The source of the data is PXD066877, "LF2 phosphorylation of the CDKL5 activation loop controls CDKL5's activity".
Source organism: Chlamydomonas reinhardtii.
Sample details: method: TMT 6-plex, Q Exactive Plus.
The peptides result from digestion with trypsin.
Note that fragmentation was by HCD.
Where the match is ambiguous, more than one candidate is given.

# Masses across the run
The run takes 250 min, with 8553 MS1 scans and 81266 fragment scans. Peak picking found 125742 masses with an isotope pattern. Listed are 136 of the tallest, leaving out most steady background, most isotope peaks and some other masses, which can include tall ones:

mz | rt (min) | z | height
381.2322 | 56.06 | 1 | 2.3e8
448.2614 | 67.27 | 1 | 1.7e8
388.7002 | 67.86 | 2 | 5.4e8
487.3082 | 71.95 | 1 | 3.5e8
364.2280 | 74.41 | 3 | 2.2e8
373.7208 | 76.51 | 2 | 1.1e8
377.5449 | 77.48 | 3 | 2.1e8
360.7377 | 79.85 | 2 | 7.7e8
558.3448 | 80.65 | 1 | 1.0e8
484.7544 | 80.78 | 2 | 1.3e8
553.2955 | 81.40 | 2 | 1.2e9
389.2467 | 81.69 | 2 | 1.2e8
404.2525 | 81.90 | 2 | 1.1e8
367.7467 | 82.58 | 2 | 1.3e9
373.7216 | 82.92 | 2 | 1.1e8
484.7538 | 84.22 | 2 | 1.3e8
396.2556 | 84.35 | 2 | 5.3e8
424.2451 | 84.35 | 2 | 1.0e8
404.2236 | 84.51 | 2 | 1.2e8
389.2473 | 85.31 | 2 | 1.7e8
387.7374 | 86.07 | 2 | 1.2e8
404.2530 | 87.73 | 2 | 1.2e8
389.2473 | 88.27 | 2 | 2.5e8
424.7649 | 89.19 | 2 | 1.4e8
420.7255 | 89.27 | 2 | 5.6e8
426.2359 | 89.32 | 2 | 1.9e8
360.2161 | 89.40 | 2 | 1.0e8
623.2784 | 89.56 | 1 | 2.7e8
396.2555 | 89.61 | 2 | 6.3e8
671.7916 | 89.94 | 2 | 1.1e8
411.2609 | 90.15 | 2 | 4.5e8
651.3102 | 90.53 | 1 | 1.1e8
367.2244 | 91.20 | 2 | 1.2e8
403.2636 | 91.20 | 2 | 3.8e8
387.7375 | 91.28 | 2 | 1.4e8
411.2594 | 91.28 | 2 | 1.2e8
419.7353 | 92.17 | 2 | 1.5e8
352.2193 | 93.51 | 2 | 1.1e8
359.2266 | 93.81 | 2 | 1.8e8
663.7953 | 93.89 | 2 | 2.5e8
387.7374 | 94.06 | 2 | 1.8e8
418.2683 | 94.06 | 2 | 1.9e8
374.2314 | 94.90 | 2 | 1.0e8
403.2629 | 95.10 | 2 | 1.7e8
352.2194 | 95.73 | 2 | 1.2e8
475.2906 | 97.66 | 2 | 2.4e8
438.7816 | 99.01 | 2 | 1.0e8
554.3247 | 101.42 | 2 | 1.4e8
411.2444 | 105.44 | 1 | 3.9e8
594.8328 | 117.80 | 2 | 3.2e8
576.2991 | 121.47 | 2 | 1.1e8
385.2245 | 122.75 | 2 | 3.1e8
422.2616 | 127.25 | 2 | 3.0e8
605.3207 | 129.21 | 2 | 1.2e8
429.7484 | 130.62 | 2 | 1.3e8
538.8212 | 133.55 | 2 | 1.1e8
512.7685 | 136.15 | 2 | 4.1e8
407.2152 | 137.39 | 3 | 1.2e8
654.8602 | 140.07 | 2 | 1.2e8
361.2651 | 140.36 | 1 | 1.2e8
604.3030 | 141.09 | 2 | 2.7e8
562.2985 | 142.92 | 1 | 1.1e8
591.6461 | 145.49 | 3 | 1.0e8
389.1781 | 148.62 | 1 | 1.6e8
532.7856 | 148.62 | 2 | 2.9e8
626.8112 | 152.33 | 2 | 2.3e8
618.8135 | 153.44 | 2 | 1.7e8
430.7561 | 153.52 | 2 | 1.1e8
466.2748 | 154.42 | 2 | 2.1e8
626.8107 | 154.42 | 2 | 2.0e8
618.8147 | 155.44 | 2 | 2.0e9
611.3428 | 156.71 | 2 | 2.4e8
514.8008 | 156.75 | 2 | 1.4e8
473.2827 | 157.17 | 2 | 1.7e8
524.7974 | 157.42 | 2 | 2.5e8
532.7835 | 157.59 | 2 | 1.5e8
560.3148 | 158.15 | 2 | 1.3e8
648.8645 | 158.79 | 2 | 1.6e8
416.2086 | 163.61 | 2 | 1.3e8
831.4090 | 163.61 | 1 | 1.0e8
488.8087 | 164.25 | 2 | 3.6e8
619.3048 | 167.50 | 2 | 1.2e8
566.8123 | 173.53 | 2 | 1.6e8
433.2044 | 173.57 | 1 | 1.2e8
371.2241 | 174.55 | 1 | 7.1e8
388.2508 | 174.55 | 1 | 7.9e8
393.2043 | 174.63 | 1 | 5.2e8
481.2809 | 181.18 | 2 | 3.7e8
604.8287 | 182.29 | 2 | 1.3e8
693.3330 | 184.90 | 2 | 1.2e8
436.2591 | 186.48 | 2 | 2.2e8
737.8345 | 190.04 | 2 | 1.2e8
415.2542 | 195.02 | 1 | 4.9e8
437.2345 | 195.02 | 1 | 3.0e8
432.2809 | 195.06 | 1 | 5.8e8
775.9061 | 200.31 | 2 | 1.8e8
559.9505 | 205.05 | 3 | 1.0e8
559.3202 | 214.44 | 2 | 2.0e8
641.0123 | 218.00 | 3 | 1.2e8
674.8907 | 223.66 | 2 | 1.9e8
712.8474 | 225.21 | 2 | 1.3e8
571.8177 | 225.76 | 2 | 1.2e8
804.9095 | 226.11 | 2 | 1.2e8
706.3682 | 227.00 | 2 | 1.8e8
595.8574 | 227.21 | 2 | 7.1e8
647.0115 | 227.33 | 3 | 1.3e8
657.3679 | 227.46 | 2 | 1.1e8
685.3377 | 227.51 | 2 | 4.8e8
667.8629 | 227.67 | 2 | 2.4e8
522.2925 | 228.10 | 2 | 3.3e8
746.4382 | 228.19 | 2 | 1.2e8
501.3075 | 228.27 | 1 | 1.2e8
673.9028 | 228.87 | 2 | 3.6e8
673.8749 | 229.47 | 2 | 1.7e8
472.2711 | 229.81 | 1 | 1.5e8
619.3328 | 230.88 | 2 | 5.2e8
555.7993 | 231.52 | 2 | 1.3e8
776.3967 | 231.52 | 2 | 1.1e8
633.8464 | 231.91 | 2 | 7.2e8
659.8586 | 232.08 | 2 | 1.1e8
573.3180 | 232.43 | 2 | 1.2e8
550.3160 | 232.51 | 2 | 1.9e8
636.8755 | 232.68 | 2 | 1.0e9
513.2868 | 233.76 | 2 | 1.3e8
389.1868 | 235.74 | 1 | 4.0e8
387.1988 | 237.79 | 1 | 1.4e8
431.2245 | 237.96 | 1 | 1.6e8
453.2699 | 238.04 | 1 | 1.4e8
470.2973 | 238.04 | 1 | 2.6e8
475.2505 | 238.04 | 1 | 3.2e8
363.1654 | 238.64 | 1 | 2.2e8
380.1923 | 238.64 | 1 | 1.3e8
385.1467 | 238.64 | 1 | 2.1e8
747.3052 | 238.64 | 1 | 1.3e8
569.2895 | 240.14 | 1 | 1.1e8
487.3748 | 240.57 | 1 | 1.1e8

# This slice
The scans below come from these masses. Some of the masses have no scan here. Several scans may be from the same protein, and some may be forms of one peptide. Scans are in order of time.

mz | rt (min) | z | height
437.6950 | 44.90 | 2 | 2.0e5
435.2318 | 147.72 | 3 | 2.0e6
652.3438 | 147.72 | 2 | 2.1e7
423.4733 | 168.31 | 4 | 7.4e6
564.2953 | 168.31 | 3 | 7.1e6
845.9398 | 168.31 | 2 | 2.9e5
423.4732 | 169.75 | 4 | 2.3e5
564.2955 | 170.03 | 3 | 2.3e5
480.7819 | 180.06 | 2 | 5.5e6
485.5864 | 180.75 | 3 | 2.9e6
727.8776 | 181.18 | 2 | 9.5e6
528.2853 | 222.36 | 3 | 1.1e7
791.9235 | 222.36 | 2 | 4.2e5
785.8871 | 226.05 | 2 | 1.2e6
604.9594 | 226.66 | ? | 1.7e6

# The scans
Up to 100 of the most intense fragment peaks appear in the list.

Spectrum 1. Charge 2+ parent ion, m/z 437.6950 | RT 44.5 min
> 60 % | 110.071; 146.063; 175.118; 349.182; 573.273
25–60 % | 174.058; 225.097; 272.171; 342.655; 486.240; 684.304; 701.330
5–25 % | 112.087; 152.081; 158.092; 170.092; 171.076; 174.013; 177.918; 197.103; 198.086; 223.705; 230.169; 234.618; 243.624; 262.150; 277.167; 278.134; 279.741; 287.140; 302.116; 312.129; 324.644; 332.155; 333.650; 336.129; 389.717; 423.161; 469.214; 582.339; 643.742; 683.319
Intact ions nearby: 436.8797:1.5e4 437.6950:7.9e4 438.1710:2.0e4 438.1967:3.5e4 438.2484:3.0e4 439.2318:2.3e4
Matched peaks:
146.063  a1
573.273  y5
110.071  imm(H)
349.182  y3
175.118  y1
701.330  y6
486.240  y4
174.058  b1
225.097  int. SH
684.304  y6-NH3
342.655  y6-NH3++
112.087  imm(R-NH3)
287.140  y5++
683.319  y6-H2O
262.150  y2
234.618  y4-H2O++
158.092  y1-NH3
312.129  int. SHS
243.624  y4++
302.116  b2
469.214  y4-NH3
197.103  int. SH-CO
332.155  y3-NH3
278.134  y5-H2O++
Likeliest peptide: (ac)-MQSHSSR (0.99)

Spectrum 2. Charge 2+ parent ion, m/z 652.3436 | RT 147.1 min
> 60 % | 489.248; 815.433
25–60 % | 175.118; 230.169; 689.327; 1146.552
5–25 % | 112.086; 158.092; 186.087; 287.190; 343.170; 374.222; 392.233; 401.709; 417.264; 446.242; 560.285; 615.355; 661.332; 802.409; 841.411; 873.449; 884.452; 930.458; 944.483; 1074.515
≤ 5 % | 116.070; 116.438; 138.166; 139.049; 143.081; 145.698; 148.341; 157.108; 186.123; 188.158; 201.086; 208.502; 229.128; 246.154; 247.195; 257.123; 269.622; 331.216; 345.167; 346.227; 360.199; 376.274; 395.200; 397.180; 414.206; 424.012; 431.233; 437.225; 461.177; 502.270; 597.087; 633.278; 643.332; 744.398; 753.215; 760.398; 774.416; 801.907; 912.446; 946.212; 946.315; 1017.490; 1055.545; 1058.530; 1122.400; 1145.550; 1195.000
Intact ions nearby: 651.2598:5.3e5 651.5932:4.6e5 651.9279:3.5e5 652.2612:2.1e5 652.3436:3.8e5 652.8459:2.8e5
Matched peaks:
815.433  y8
489.248  b3
689.327  b5
230.169  intact tag
175.118  y1
873.449  b7
802.409  b6
615.355  y6
158.092  y1-NH3
930.458  y9
560.285  b4
944.483  b8
661.332  a5
374.222  b2
343.170  y3-NH3
112.086  imm(R-NH3)
287.190  b1
186.087  int. AN
229.128  y2-NH3
346.227  a2
1017.490  y10
502.270  y5
431.233  y4
1058.530  b9
912.446  y9-H2O
257.123  int. AAN
643.332  precursor-H2O++
201.086  int. AE
246.154  y2
744.398  y7
157.108  y1-H2O
414.206  y4-NH3
774.416  a6
360.199  y3
143.081  int. AA
Likeliest peptide: (tmt)-GSDAELAANAR (0.99)

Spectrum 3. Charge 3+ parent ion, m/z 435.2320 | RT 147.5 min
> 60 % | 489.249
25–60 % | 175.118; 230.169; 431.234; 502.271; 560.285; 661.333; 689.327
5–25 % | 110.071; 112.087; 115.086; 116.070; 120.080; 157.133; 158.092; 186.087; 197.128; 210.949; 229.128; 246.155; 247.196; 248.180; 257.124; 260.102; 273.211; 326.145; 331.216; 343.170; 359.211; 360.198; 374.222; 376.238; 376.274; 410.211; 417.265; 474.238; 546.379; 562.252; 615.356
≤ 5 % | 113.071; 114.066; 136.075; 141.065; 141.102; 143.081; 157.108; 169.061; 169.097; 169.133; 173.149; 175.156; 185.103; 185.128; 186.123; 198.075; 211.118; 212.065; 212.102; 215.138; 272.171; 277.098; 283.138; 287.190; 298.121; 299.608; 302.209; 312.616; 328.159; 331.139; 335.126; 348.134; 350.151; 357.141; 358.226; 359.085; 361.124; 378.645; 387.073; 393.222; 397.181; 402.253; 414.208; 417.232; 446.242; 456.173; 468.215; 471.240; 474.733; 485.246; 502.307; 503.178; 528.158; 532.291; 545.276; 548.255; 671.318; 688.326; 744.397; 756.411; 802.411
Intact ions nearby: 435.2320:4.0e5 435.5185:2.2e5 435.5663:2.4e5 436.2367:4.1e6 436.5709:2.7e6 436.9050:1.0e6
The same neutral mass as scan 2, at another charge and at about the same time. Recurring here: scan 2's b6, y1, y2, y3, y4, y5, y6 and y7.
Matched peaks:
489.249  b3
689.327  b5
502.271  y5
560.285  b4
431.234  y4
175.118  y1
661.333  a5
230.169  intact tag
158.092  y1-NH3
112.087  imm(R-NH3)
615.356  y6
229.128  y2-NH3
186.087  int. AN
115.086  int. AA-CO
246.155  y2
257.124  int. AAN
360.198  y3
343.170  y3-NH3
157.133  int. LA-CO
374.222  b2
143.081  int. AA
532.291  a4
328.159  int. AANA
185.128  int. LA
414.208  y4-NH3
287.190  b1
671.318  b5-H2O
485.246  y5-NH3
157.108  y1-H2O
471.240  b3-H2O
744.397  y7
802.411  b6
Likeliest peptide: (tmt)-GSDAELAANAR (0.99)

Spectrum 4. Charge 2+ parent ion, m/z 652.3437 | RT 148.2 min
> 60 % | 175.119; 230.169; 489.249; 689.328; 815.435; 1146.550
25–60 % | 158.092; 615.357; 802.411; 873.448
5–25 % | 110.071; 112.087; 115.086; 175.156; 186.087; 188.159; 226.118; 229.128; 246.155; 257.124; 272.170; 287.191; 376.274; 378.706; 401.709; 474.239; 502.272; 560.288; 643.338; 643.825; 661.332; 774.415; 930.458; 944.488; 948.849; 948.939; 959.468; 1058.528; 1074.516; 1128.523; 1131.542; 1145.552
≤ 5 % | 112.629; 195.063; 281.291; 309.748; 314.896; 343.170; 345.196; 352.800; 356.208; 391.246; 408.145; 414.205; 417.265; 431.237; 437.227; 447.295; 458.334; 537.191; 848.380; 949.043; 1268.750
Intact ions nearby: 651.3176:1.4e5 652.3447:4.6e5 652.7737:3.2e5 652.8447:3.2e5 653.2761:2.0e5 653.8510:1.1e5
The same precursor as scan 2. The peaks in common include scan 2's b9, y1, y2, y4, y5, y6, y8 and y9.
Matched peaks:
689.328  b5
815.435  y8
175.119  y1
489.249  b3
230.169  intact tag
802.411  b6
873.448  b7
615.357  y6
158.092  y1-NH3
112.087  imm(R-NH3)
186.087  int. AN
774.415  a6
661.332  a5
944.488  b8
560.288  b4
246.155  y2
1058.528  b9
287.191  b1
643.825  precursor-NH3++
257.124  int. AAN
643.338  precursor-H2O++
229.128  y2-NH3
930.458  y9
502.272  y5
414.205  y4-NH3
343.170  y3-NH3
431.237  y4
Likeliest peptide: (tmt)-GSDAELAANAR (0.99)

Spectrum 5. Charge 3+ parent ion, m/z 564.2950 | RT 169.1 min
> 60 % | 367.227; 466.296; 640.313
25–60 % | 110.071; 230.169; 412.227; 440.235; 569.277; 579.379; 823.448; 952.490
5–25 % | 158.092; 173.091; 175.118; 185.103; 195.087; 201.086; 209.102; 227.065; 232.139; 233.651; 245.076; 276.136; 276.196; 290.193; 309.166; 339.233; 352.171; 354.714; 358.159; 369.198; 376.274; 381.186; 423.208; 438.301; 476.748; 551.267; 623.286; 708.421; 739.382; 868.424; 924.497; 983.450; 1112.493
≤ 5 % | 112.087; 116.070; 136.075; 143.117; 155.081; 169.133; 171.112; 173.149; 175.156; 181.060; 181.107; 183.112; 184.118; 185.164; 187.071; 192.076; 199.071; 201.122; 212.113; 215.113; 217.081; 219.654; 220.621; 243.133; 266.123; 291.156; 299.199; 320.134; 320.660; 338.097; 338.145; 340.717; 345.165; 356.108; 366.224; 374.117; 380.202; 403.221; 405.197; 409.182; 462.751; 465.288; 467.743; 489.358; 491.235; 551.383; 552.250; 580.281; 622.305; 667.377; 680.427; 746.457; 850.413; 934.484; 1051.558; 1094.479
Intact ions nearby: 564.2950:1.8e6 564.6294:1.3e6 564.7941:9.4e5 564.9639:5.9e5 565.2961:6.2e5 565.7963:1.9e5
Matched peaks:
466.296  b2
367.227  b1
640.313  y6
823.448  b5
440.235  y4
412.227  b5++
569.277  y5
110.071  imm(H)
579.379  b3
230.169  intact tag
952.490  b6
175.118  y1
739.382  y7
232.139  y2
245.076  int. ED
369.198  y3
708.421  b4
209.102  int. AH
354.714  b4++
352.171  y3-NH3
339.233  a1
476.748  b6++
290.193  b3++
438.301  a2
924.497  a6
868.424  y8
227.065  int. ED-H2O
185.103  y3++
983.450  y9
623.286  y6-NH3
233.651  b2++
201.086  int. AE
195.087  int. HG
1112.493  y10
276.136  y5-H2O++
173.091  int. AE-CO
423.208  y4-NH3
358.159  int. IED
551.267  y5-H2O
158.092  y1-NH3
850.413  y8-H2O
220.621  y4++
409.182  int. AEAH
320.134  int. EAH-H2O
320.660  y6++
356.108  int. EDE-H2O
112.087  imm(R-NH3)
181.107  int. AH-CO
403.221  b5-H2O++
217.081  int. ED-CO
551.383  a3
184.118  b1++
338.145  int. EAH
171.112  int. VA
374.117  int. EDE
243.133  int. IE
680.427  a4
1094.479  y10-H2O
1051.558  b7
143.117  int. VA-CO
934.484  b6-H2O
266.123  int. AHG
215.113  y2-NH3
552.250  y5-NH3
467.743  b6-H2O++
622.305  y6-H2O
Likeliest peptide: (tmt)-HVIEDEVAEAHGR (0.99)

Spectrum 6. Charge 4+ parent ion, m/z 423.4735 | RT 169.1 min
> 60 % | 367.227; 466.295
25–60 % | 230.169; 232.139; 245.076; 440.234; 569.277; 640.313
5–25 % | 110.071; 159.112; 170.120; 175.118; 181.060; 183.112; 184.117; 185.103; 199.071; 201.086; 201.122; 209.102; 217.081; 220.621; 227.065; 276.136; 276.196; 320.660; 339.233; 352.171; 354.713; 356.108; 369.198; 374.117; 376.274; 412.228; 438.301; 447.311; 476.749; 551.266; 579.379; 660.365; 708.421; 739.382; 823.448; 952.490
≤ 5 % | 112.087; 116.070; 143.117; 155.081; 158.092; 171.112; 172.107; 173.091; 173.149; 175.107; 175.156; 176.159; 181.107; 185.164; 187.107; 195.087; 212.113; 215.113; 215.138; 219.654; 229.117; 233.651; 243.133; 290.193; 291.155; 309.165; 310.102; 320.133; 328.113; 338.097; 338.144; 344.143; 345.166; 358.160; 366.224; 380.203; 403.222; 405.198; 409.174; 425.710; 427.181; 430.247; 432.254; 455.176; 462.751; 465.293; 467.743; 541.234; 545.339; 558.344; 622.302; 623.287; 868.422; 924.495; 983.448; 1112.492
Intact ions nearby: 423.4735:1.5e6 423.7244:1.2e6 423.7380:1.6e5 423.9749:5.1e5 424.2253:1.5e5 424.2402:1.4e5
The same neutral mass as scan 5, at another charge and at about the same time. The peaks in common include scan 5's y4++, y5, y6, y6++, y7, y8, y9 and y10.
Matched peaks:
367.227  b1
466.295  b2
640.313  y6
440.234  y4
230.169  intact tag
245.076  int. ED
569.277  y5
232.139  y2
369.198  y3
412.228  b5++
110.071  imm(H)
339.233  a1
227.065  int. ED-H2O
185.103  y3++
175.118  y1
739.382  y7
823.448  b5
217.081  int. ED-CO
952.490  b6
579.379  b3
476.749  b6++
438.301  a2
374.117  int. EDE
356.108  int. EDE-H2O
220.621  y4++
209.102  int. AH
352.171  y3-NH3
276.136  y5-H2O++
551.266  y5-H2O
320.660  y6++
201.122  int. EV-CO
184.117  b1++
201.086  int. AE
354.713  b4++
708.421  b4
868.422  y8
215.138  int. IE-CO
173.091  int. AE-CO
233.651  b2++
290.193  b3++
983.448  y9
158.092  y1-NH3
243.133  int. IE
623.287  y6-NH3
195.087  int. HG
112.087  imm(R-NH3)
215.113  y2-NH3
467.743  b6-H2O++
403.222  b5-H2O++
358.160  int. IED
143.117  int. VA-CO
171.112  int. VA
229.117  int. EV
344.143  int. DEV
425.710  y8-H2O++
181.107  int. AH-CO
1112.492  y10
338.144  int. EAH
924.495  a6
622.302  y6-H2O
320.133  int. EAH-H2O
Likeliest peptide: (tmt)-HVIEDEVAEAHGR (0.99)

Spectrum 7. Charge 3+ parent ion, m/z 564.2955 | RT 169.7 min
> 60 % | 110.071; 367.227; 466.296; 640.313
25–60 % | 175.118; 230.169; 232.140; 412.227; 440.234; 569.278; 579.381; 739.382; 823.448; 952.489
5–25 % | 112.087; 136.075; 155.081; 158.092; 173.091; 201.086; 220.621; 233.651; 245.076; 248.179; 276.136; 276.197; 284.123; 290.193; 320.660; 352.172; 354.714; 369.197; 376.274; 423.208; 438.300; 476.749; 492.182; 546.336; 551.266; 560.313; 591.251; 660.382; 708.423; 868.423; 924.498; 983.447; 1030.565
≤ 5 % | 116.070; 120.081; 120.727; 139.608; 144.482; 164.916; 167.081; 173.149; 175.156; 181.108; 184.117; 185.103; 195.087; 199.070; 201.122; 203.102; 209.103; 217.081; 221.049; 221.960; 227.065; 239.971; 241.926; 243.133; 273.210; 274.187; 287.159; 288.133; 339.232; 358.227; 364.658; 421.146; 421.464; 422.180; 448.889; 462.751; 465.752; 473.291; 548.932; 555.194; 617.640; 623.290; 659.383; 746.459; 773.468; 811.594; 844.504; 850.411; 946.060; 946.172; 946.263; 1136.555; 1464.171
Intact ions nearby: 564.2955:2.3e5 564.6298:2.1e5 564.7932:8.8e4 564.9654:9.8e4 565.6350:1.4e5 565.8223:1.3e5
The same neutral mass as scan 6, at another charge. Shared peaks include that scan's y4, y4++, y5, y6, y6++, y7, y8 and y9.
Matched peaks:
466.296  b2
640.313  y6
367.227  b1
110.071  imm(H)
412.227  b5++
823.448  b5
175.118  y1
230.169  intact tag
952.489  b6
440.234  y4
579.381  b3
569.278  y5
232.140  y2
739.382  y7
369.197  y3
476.749  b6++
708.423  b4
354.714  b4++
245.076  int. ED
290.193  b3++
868.423  y8
112.087  imm(R-NH3)
276.136  y5-H2O++
173.091  int. AE-CO
158.092  y1-NH3
320.660  y6++
201.086  int. AE
352.172  y3-NH3
423.208  y4-NH3
438.300  a2
551.266  y5-H2O
983.447  y9
924.498  a6
233.651  b2++
220.621  y4++
185.103  y3++
227.065  int. ED-H2O
339.232  a1
181.108  int. AH-CO
623.290  y6-NH3
243.133  int. IE
195.087  int. HG
850.411  y8-H2O
209.103  int. AH
184.117  b1++
217.081  int. ED-CO
Likeliest peptide: (tmt)-HVIEDEVAEAHGR (0.99)

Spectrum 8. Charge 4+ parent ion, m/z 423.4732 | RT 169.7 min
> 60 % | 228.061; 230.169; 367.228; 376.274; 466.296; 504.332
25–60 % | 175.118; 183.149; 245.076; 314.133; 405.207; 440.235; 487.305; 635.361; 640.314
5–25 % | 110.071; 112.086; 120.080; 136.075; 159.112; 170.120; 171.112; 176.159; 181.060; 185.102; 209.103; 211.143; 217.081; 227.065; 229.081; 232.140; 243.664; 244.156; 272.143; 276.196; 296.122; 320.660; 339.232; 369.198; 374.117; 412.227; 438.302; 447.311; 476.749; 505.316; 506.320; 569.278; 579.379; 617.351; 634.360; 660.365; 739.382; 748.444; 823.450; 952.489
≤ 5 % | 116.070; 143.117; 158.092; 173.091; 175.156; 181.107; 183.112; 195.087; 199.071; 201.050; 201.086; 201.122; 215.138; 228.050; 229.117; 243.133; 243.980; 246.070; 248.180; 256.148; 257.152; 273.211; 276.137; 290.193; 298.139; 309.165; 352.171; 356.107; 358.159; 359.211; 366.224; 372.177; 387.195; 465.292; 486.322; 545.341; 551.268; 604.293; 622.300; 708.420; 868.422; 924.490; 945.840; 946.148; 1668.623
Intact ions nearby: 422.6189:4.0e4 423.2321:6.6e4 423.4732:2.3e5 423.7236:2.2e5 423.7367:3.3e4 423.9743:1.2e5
The same neutral mass as scan 5, at another charge. Recurring here: that scan's y3, y3++, y4, y5, y6, y6++, y7 and y8.
Matched peaks:
367.228  b1
230.169  intact tag
466.296  b2
640.314  y6
440.235  y4
175.118  y1
369.198  y3
569.278  y5
232.140  y2
412.227  b5++
110.071  imm(H)
476.749  b6++
739.382  y7
339.232  a1
823.450  b5
185.102  y3++
112.086  imm(R-NH3)
320.660  y6++
579.379  b3
952.489  b6
374.117  int. EDE
438.302  a2
356.107  int. EDE-H2O
352.171  y3-NH3
604.293  y11-H2O++
276.137  y5-H2O++
158.092  y1-NH3
868.422  y8
551.268  y5-H2O
708.420  b4
290.193  b3++
358.159  int. IED
924.490  a6
622.300  y6-H2O
Likeliest peptide: (tmt)-HVIEDEVAEAHGR (0.99)

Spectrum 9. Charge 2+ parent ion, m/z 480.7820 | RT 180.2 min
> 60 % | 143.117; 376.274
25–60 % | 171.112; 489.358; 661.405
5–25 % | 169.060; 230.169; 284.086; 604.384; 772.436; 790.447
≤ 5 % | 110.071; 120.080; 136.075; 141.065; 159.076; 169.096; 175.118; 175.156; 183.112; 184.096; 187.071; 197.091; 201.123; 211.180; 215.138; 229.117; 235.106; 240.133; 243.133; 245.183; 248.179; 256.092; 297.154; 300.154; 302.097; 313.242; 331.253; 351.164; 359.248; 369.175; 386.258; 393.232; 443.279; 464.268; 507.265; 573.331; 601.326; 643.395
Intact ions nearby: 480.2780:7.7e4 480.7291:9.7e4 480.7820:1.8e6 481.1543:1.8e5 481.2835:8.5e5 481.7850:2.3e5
Matched peaks:
143.117  a2
376.274  y1
489.358  y2
661.405  y4
171.112  b2
230.169  intact tag
790.447  y5
604.384  y3
284.086  int. EGD-H2O
772.436  y5-H2O
169.060  int. EG-H2O
302.097  int. EGD
201.123  int. DL-CO
215.138  int. LE-CO
359.248  y1-NH3
187.071  int. EG
243.133  int. LE
643.395  y4-H2O
300.154  b3
229.117  int. DL
159.076  int. EG-CO
Likeliest peptide: GLEGDLK(tmt) (0.98)

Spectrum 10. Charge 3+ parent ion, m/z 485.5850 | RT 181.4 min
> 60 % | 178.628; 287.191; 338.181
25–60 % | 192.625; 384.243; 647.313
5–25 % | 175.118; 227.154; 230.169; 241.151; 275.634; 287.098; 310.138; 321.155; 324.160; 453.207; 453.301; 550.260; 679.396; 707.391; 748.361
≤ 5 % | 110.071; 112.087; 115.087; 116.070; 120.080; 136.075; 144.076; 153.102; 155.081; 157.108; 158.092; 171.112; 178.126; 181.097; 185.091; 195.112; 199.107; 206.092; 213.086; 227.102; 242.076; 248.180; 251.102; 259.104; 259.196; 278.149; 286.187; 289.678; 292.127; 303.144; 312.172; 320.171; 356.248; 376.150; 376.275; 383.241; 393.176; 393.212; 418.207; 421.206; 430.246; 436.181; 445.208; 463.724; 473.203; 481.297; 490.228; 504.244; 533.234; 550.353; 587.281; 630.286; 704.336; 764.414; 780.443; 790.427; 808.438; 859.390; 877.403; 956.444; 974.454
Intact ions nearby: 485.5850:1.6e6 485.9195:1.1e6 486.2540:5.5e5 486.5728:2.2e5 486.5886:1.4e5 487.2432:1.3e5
Matched peaks:
338.181  y2
287.191  b1
384.243  b2
647.313  y5
707.391  b5
550.260  y4
175.118  y1
324.160  y5++
230.169  intact tag
679.396  a5
321.155  y2-NH3
310.138  int. PPD
748.361  y6
453.207  y3
275.634  y4++
453.301  a3
213.086  int. PD
158.092  y1-NH3
136.075  imm(Y)
171.112  int. TP-CO
227.102  int. PE
421.206  int. PPPE
533.234  y4-NH3
195.112  int. PP
630.286  y5-NH3
956.444  y8-H2O
859.390  y7-H2O
780.443  a6
808.438  b6
259.196  a1
790.427  b6-H2O
974.454  y8
356.248  a2
112.087  imm(R-NH3)
481.297  b3
199.107  int. TP
376.150  int. PDY
436.181  y3-NH3
181.097  int. TP-H2O
473.203  int. PPDY
877.403  y7
185.091  int. PD-CO
157.108  y1-H2O
320.171  y2-H2O
Likeliest peptide: (tmt)-GPPPETPPDYR (0.90)

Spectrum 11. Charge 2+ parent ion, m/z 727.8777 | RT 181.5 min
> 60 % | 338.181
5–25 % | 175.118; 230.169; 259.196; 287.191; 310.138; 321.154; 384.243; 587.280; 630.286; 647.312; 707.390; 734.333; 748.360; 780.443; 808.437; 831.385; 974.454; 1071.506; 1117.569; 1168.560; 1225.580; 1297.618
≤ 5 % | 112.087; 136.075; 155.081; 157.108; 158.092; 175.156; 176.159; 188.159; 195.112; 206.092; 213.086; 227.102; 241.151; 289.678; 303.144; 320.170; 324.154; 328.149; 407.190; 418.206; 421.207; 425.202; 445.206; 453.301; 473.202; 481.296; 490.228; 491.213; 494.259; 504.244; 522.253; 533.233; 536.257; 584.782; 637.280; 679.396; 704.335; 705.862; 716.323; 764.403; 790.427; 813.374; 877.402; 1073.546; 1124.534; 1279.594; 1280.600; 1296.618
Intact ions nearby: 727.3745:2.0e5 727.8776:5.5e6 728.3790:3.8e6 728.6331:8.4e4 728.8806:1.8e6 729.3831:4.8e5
Same neutral mass as scan 10, in a different charge state and at about the same time. Recurring here: that scan's b5, b6, y1, y2, y5, y6, y7 and y8.
Matched peaks:
338.181  y2
287.191  b1
230.169  intact tag
707.390  b5
175.118  y1
808.437  b6
1117.569  b9
384.243  b2
647.312  y5
748.360  y6
974.454  y8
1071.506  y9
1168.560  y10
321.154  y2-NH3
259.196  a1
310.138  int. PPD
630.286  y5-NH3
780.443  a6
536.257  y9++
679.396  a5
136.075  imm(Y)
790.427  b6-H2O
453.301  a3
421.207  int. PPPE
195.112  int. PP
522.253  int. PPPET
158.092  y1-NH3
425.202  int. PPET
584.782  y10++
324.154  int. PPE
227.102  int. PE
473.202  int. PPDY
533.233  y4-NH3
877.402  y7
112.087  imm(R-NH3)
213.086  int. PD
157.108  y1-H2O
481.296  b3
637.280  int. PETPPD
328.149  int. PET
320.170  y2-H2O
Likeliest peptide: (tmt)-GPPPETPPDYR (0.99)

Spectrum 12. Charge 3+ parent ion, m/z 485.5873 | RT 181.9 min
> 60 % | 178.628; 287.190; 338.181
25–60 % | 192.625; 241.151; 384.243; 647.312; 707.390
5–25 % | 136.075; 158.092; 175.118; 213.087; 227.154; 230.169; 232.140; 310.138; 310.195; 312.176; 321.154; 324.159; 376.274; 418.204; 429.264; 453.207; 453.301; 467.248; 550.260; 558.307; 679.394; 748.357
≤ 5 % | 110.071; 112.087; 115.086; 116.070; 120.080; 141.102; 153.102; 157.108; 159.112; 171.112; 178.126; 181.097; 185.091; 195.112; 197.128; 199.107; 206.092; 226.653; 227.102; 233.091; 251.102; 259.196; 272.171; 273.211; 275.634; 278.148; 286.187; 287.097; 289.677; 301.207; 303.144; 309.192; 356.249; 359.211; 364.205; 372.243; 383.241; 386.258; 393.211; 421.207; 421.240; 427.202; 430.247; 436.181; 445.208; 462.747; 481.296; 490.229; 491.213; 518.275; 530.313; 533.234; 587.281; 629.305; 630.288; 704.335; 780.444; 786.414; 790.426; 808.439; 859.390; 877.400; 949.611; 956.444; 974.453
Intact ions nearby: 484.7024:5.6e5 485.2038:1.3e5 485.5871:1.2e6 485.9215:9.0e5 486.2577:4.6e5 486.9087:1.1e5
Same neutral mass as scan 11, at another charge and at about the same time. Recurring here: scan 11's b5, b6, y1, y2, y5, y6, y7 and y8.
Matched peaks:
338.181  y2
287.190  b1
384.243  b2
707.390  b5
647.312  y5
550.260  y4
175.118  y1
136.075  imm(Y)
230.169  intact tag
679.394  a5
324.159  y5++
321.154  y2-NH3
158.092  y1-NH3
453.207  y3
310.138  int. PPD
213.087  int. PD
748.357  y6
453.301  a3
227.102  int. PE
275.634  y4++
630.288  y5-NH3
533.234  y4-NH3
171.112  int. TP-CO
790.426  b6-H2O
112.087  imm(R-NH3)
859.390  y7-H2O
259.196  a1
421.207  int. PPPE
195.112  int. PP
481.296  b3
956.444  y8-H2O
780.444  a6
877.400  y7
808.439  b6
199.107  int. TP
974.453  y8
181.097  int. TP-H2O
157.108  y1-H2O
436.181  y3-NH3
356.249  a2
185.091  int. PD-CO
629.305  y5-H2O
Likeliest peptide: (tmt)-GPPPETPPDYR (0.99)

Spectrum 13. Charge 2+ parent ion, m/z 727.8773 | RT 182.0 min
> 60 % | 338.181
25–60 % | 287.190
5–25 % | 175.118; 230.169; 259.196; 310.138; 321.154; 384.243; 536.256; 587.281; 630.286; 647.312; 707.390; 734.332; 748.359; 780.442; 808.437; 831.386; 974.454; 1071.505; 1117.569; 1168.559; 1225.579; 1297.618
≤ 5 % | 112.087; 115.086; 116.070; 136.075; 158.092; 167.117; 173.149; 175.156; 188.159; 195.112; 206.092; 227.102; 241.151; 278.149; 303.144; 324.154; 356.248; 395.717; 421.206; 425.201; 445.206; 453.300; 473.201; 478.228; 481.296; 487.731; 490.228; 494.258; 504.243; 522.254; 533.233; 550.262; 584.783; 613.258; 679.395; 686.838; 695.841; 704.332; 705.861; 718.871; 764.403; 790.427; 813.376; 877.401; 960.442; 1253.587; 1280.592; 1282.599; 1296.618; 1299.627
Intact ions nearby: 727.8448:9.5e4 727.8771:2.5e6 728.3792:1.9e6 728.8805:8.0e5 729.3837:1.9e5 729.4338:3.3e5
The same neutral mass as scan 12, at another charge and at about the same time. Shared peaks include that scan's b6, y1, y2, y4, y5, y6, y7 and y8.
Matched peaks:
338.181  y2
287.190  b1
230.169  intact tag
707.390  b5
175.118  y1
808.437  b6
1117.569  b9
384.243  b2
647.312  y5
1168.559  y10
974.454  y8
1071.505  y9
748.359  y6
310.138  int. PPD
259.196  a1
321.154  y2-NH3
780.442  a6
536.256  y9++
630.286  y5-NH3
679.395  a5
522.254  int. PPPET
453.300  a3
136.075  imm(Y)
790.427  b6-H2O
158.092  y1-NH3
421.206  int. PPPE
195.112  int. PP
425.201  int. PPET
533.233  y4-NH3
324.154  int. PPE
877.401  y7
584.783  y10++
487.731  y8++
473.201  int. PPDY
718.871  precursor-H2O++
227.102  int. PE
550.262  y4
481.296  b3
356.248  a2
167.117  int. PP-CO
112.087  imm(R-NH3)
Likeliest peptide: (tmt)-GPPPETPPDYR (0.99)

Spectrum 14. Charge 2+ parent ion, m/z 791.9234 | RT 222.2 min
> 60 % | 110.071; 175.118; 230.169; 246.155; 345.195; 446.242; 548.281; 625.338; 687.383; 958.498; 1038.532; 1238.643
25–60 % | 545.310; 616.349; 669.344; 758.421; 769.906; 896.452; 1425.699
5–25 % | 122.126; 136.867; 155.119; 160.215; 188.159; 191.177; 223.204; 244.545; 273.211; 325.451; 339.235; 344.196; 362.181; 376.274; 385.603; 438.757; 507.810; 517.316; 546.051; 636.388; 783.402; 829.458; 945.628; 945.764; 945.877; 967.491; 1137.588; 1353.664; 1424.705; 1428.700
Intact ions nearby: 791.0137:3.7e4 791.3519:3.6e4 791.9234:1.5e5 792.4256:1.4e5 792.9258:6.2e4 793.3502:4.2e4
Matched peaks:
230.169  intact tag
110.071  imm(H)
1038.532  y10
246.155  y2
345.195  b1
175.118  y1
958.498  b8
446.242  b2
548.281  b9++
625.338  y5
1238.643  y12
687.383  b5
545.310  b3
669.344  b11++
616.349  b4
758.421  b6
896.452  y8
829.458  b7
517.316  a3
1137.588  y11
783.402  precursor-NH3++
967.491  y9
Likeliest peptide: (tmt)-DTVAAAAEHLEAR (0.99)

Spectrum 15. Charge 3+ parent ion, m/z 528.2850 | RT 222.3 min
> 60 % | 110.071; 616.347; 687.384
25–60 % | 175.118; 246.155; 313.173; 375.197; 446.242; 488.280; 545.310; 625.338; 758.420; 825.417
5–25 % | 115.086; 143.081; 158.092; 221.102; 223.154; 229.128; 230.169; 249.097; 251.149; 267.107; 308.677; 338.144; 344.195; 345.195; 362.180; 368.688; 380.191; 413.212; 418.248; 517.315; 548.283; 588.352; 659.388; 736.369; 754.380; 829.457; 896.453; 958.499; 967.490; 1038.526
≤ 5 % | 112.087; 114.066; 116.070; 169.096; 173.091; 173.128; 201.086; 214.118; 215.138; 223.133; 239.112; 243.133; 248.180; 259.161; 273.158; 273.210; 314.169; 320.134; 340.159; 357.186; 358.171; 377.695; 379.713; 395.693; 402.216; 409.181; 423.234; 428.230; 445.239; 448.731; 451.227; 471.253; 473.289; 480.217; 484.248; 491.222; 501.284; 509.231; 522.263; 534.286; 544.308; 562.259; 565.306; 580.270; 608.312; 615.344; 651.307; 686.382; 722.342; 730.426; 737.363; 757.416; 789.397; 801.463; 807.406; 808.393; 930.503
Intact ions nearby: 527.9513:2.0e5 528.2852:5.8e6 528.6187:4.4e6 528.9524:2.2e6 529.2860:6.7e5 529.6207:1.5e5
Same neutral mass as scan 14, in a different charge state and at about the same time. Shared peaks include scan 14's b8, b9++, y1, y2, y5, y8, y9 and y10.
Matched peaks:
616.347  b4
687.384  b5
110.071  imm(H)
545.310  b3
246.155  y2
488.280  y4
625.338  y5
758.420  b6
446.242  b2
313.173  y5++
825.417  y7
375.197  y3
175.118  y1
754.380  y6
829.457  b7
958.499  b8
896.453  y8
251.149  int. HL
345.195  b1
517.315  a3
967.490  y9
249.097  int. EH-H2O
223.154  int. HL-CO
267.107  int. EH
143.081  int. AA
338.144  int. AEH
736.369  y6-H2O
1038.526  y10
659.388  a5
362.180  int. EHL-H2O
158.092  y1-NH3
229.128  y2-NH3
380.191  int. EHL
588.352  a4
418.248  a2
413.212  y7++
115.086  int. AA-CO
368.688  y6-H2O++
230.169  intact tag
548.283  b9++
608.312  y5-NH3
448.731  y8++
451.227  int. AEHL
730.426  a6
471.253  y4-NH3
201.086  int. AE
214.118  int. AAA
112.087  imm(R-NH3)
409.181  int. AAEH
357.186  y3-H2O
173.091  int. AE-CO
428.230  b2-H2O
930.503  a8
243.133  int. LE
377.695  y6++
320.134  int. AEH-H2O
484.248  y9++
801.463  a7
358.171  y3-NH3
509.231  int. EHLE
808.393  y7-NH3
314.169  int. LEA
215.138  int. LE-CO
239.112  int. EH-CO
807.406  y7-H2O
Likeliest peptide: (tmt)-DTVAAAAEHLEAR (0.99)

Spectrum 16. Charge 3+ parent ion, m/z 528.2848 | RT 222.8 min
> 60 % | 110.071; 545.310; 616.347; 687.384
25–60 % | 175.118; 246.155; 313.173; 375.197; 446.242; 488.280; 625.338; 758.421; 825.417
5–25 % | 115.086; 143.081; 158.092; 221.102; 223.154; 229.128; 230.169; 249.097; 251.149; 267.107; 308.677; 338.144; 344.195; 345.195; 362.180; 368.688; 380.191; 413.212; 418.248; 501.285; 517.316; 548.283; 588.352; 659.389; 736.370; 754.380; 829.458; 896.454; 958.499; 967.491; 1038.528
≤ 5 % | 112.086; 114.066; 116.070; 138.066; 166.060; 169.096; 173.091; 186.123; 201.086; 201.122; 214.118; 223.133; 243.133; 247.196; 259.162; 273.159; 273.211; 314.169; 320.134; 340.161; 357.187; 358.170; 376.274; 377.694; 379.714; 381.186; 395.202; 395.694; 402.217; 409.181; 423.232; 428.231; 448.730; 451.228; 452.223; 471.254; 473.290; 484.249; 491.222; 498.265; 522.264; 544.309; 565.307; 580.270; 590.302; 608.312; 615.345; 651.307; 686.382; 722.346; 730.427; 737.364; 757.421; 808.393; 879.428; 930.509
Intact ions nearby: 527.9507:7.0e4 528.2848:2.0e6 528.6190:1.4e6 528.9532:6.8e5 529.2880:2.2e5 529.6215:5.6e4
The same neutral mass as scan 14, at another charge. Shared peaks include that scan's b8, b9++, y1, y2, y5, y8, y9 and y10.
Matched peaks:
616.347  b4
687.384  b5
110.071  imm(H)
545.310  b3
246.155  y2
625.338  y5
488.280  y4
758.421  b6
446.242  b2
313.173  y5++
175.118  y1
825.417  y7
375.197  y3
754.380  y6
829.458  b7
958.499  b8
896.454  y8
251.149  int. HL
249.097  int. EH-H2O
517.316  a3
345.195  b1
967.491  y9
223.154  int. HL-CO
267.107  int. EH
1038.528  y10
143.081  int. AA
230.169  intact tag
158.092  y1-NH3
338.144  int. AEH
115.086  int. AA-CO
380.191  int. EHL
588.352  a4
659.389  a5
736.370  y6-H2O
362.180  int. EHL-H2O
229.128  y2-NH3
368.688  y6-H2O++
418.248  a2
413.212  y7++
548.283  b9++
451.228  int. AEHL
608.312  y5-NH3
448.730  y8++
201.086  int. AE
214.118  int. AAA
730.427  a6
428.231  b2-H2O
112.086  imm(R-NH3)
409.181  int. AAEH
243.133  int. LE
358.170  y3-NH3
357.187  y3-H2O
173.091  int. AE-CO
471.254  y4-NH3
320.134  int. AEH-H2O
930.509  a8
484.249  y9++
314.169  int. LEA
377.694  y6++
808.393  y7-NH3
201.122  int. TV
879.428  y8-NH3
Likeliest peptide: (tmt)-DTVAAAAEHLEAR (0.99)

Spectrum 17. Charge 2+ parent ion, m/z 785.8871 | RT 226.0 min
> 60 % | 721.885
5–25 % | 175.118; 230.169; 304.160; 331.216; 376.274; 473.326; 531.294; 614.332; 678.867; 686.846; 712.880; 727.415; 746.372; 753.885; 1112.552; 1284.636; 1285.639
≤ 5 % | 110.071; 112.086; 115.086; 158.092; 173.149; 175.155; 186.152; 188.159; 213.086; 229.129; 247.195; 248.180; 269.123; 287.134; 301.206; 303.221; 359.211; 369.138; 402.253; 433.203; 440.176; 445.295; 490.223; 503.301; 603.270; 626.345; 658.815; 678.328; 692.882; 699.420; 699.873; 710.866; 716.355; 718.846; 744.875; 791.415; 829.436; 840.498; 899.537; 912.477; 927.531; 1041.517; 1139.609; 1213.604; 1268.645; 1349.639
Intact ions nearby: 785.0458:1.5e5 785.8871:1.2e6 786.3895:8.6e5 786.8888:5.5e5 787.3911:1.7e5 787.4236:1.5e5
Matched peaks:
753.885  precursor-CH4SO++
230.169  intact tag
175.118  y1
304.160  y2
727.415  b5-CH4SO
531.294  b3
614.332  b4-CH4SO
331.216  b1
840.498  b6-CH4SO
402.253  b2
158.092  y1-NH3
303.221  a1
503.301  a3
927.531  b7-CH4SO
678.328  b4
112.086  imm(R-NH3)
791.415  b5
829.436  y7-CH4SO
716.355  y6-CH4SO
603.270  y5-CH4SO
287.134  y2-NH3
433.203  y3
Likeliest peptide: (tmt)-TAEM(ox)LLSM(ox)EER (0.99)

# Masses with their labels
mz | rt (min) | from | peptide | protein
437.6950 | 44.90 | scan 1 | (ac)-MQSHSSR | RSP8
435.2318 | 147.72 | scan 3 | (tmt)-GSDAELAANAR | RSP8
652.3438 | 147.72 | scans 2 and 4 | (tmt)-GSDAELAANAR | RSP8
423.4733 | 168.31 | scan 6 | (tmt)-HVIEDEVAEAHGR | RSP8
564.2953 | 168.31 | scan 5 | (tmt)-HVIEDEVAEAHGR | RSP8
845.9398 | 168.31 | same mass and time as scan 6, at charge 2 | (tmt)-HVIEDEVAEAHGR | RSP8
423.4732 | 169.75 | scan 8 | (tmt)-HVIEDEVAEAHGR | RSP8
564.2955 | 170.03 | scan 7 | (tmt)-HVIEDEVAEAHGR | RSP8
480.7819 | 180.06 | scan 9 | GLEGDLK(tmt) | RSP8
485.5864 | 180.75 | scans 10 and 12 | (tmt)-GPPPETPPDYR | RSP8
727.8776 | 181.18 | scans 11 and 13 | (tmt)-GPPPETPPDYR | RSP8
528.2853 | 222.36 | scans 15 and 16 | (tmt)-DTVAAAAEHLEAR | RSP8
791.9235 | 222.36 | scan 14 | (tmt)-DTVAAAAEHLEAR | RSP8
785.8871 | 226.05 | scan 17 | (tmt)-TAEM(ox)LLSM(ox)EER | RSP8
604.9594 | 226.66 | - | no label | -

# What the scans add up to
- Scans 1, 2, 3, 4, 5, 6, 7, 8, 9, 10, 11, 12, 13, 14, 15, 16 and 17: 7 peptides of Radial spike protein 8 (RSP8, Q27YU6). These scans cover residues 1-7, 28-40, 223-229, 313-336, 338-348 and 355-365 of its 378 residues.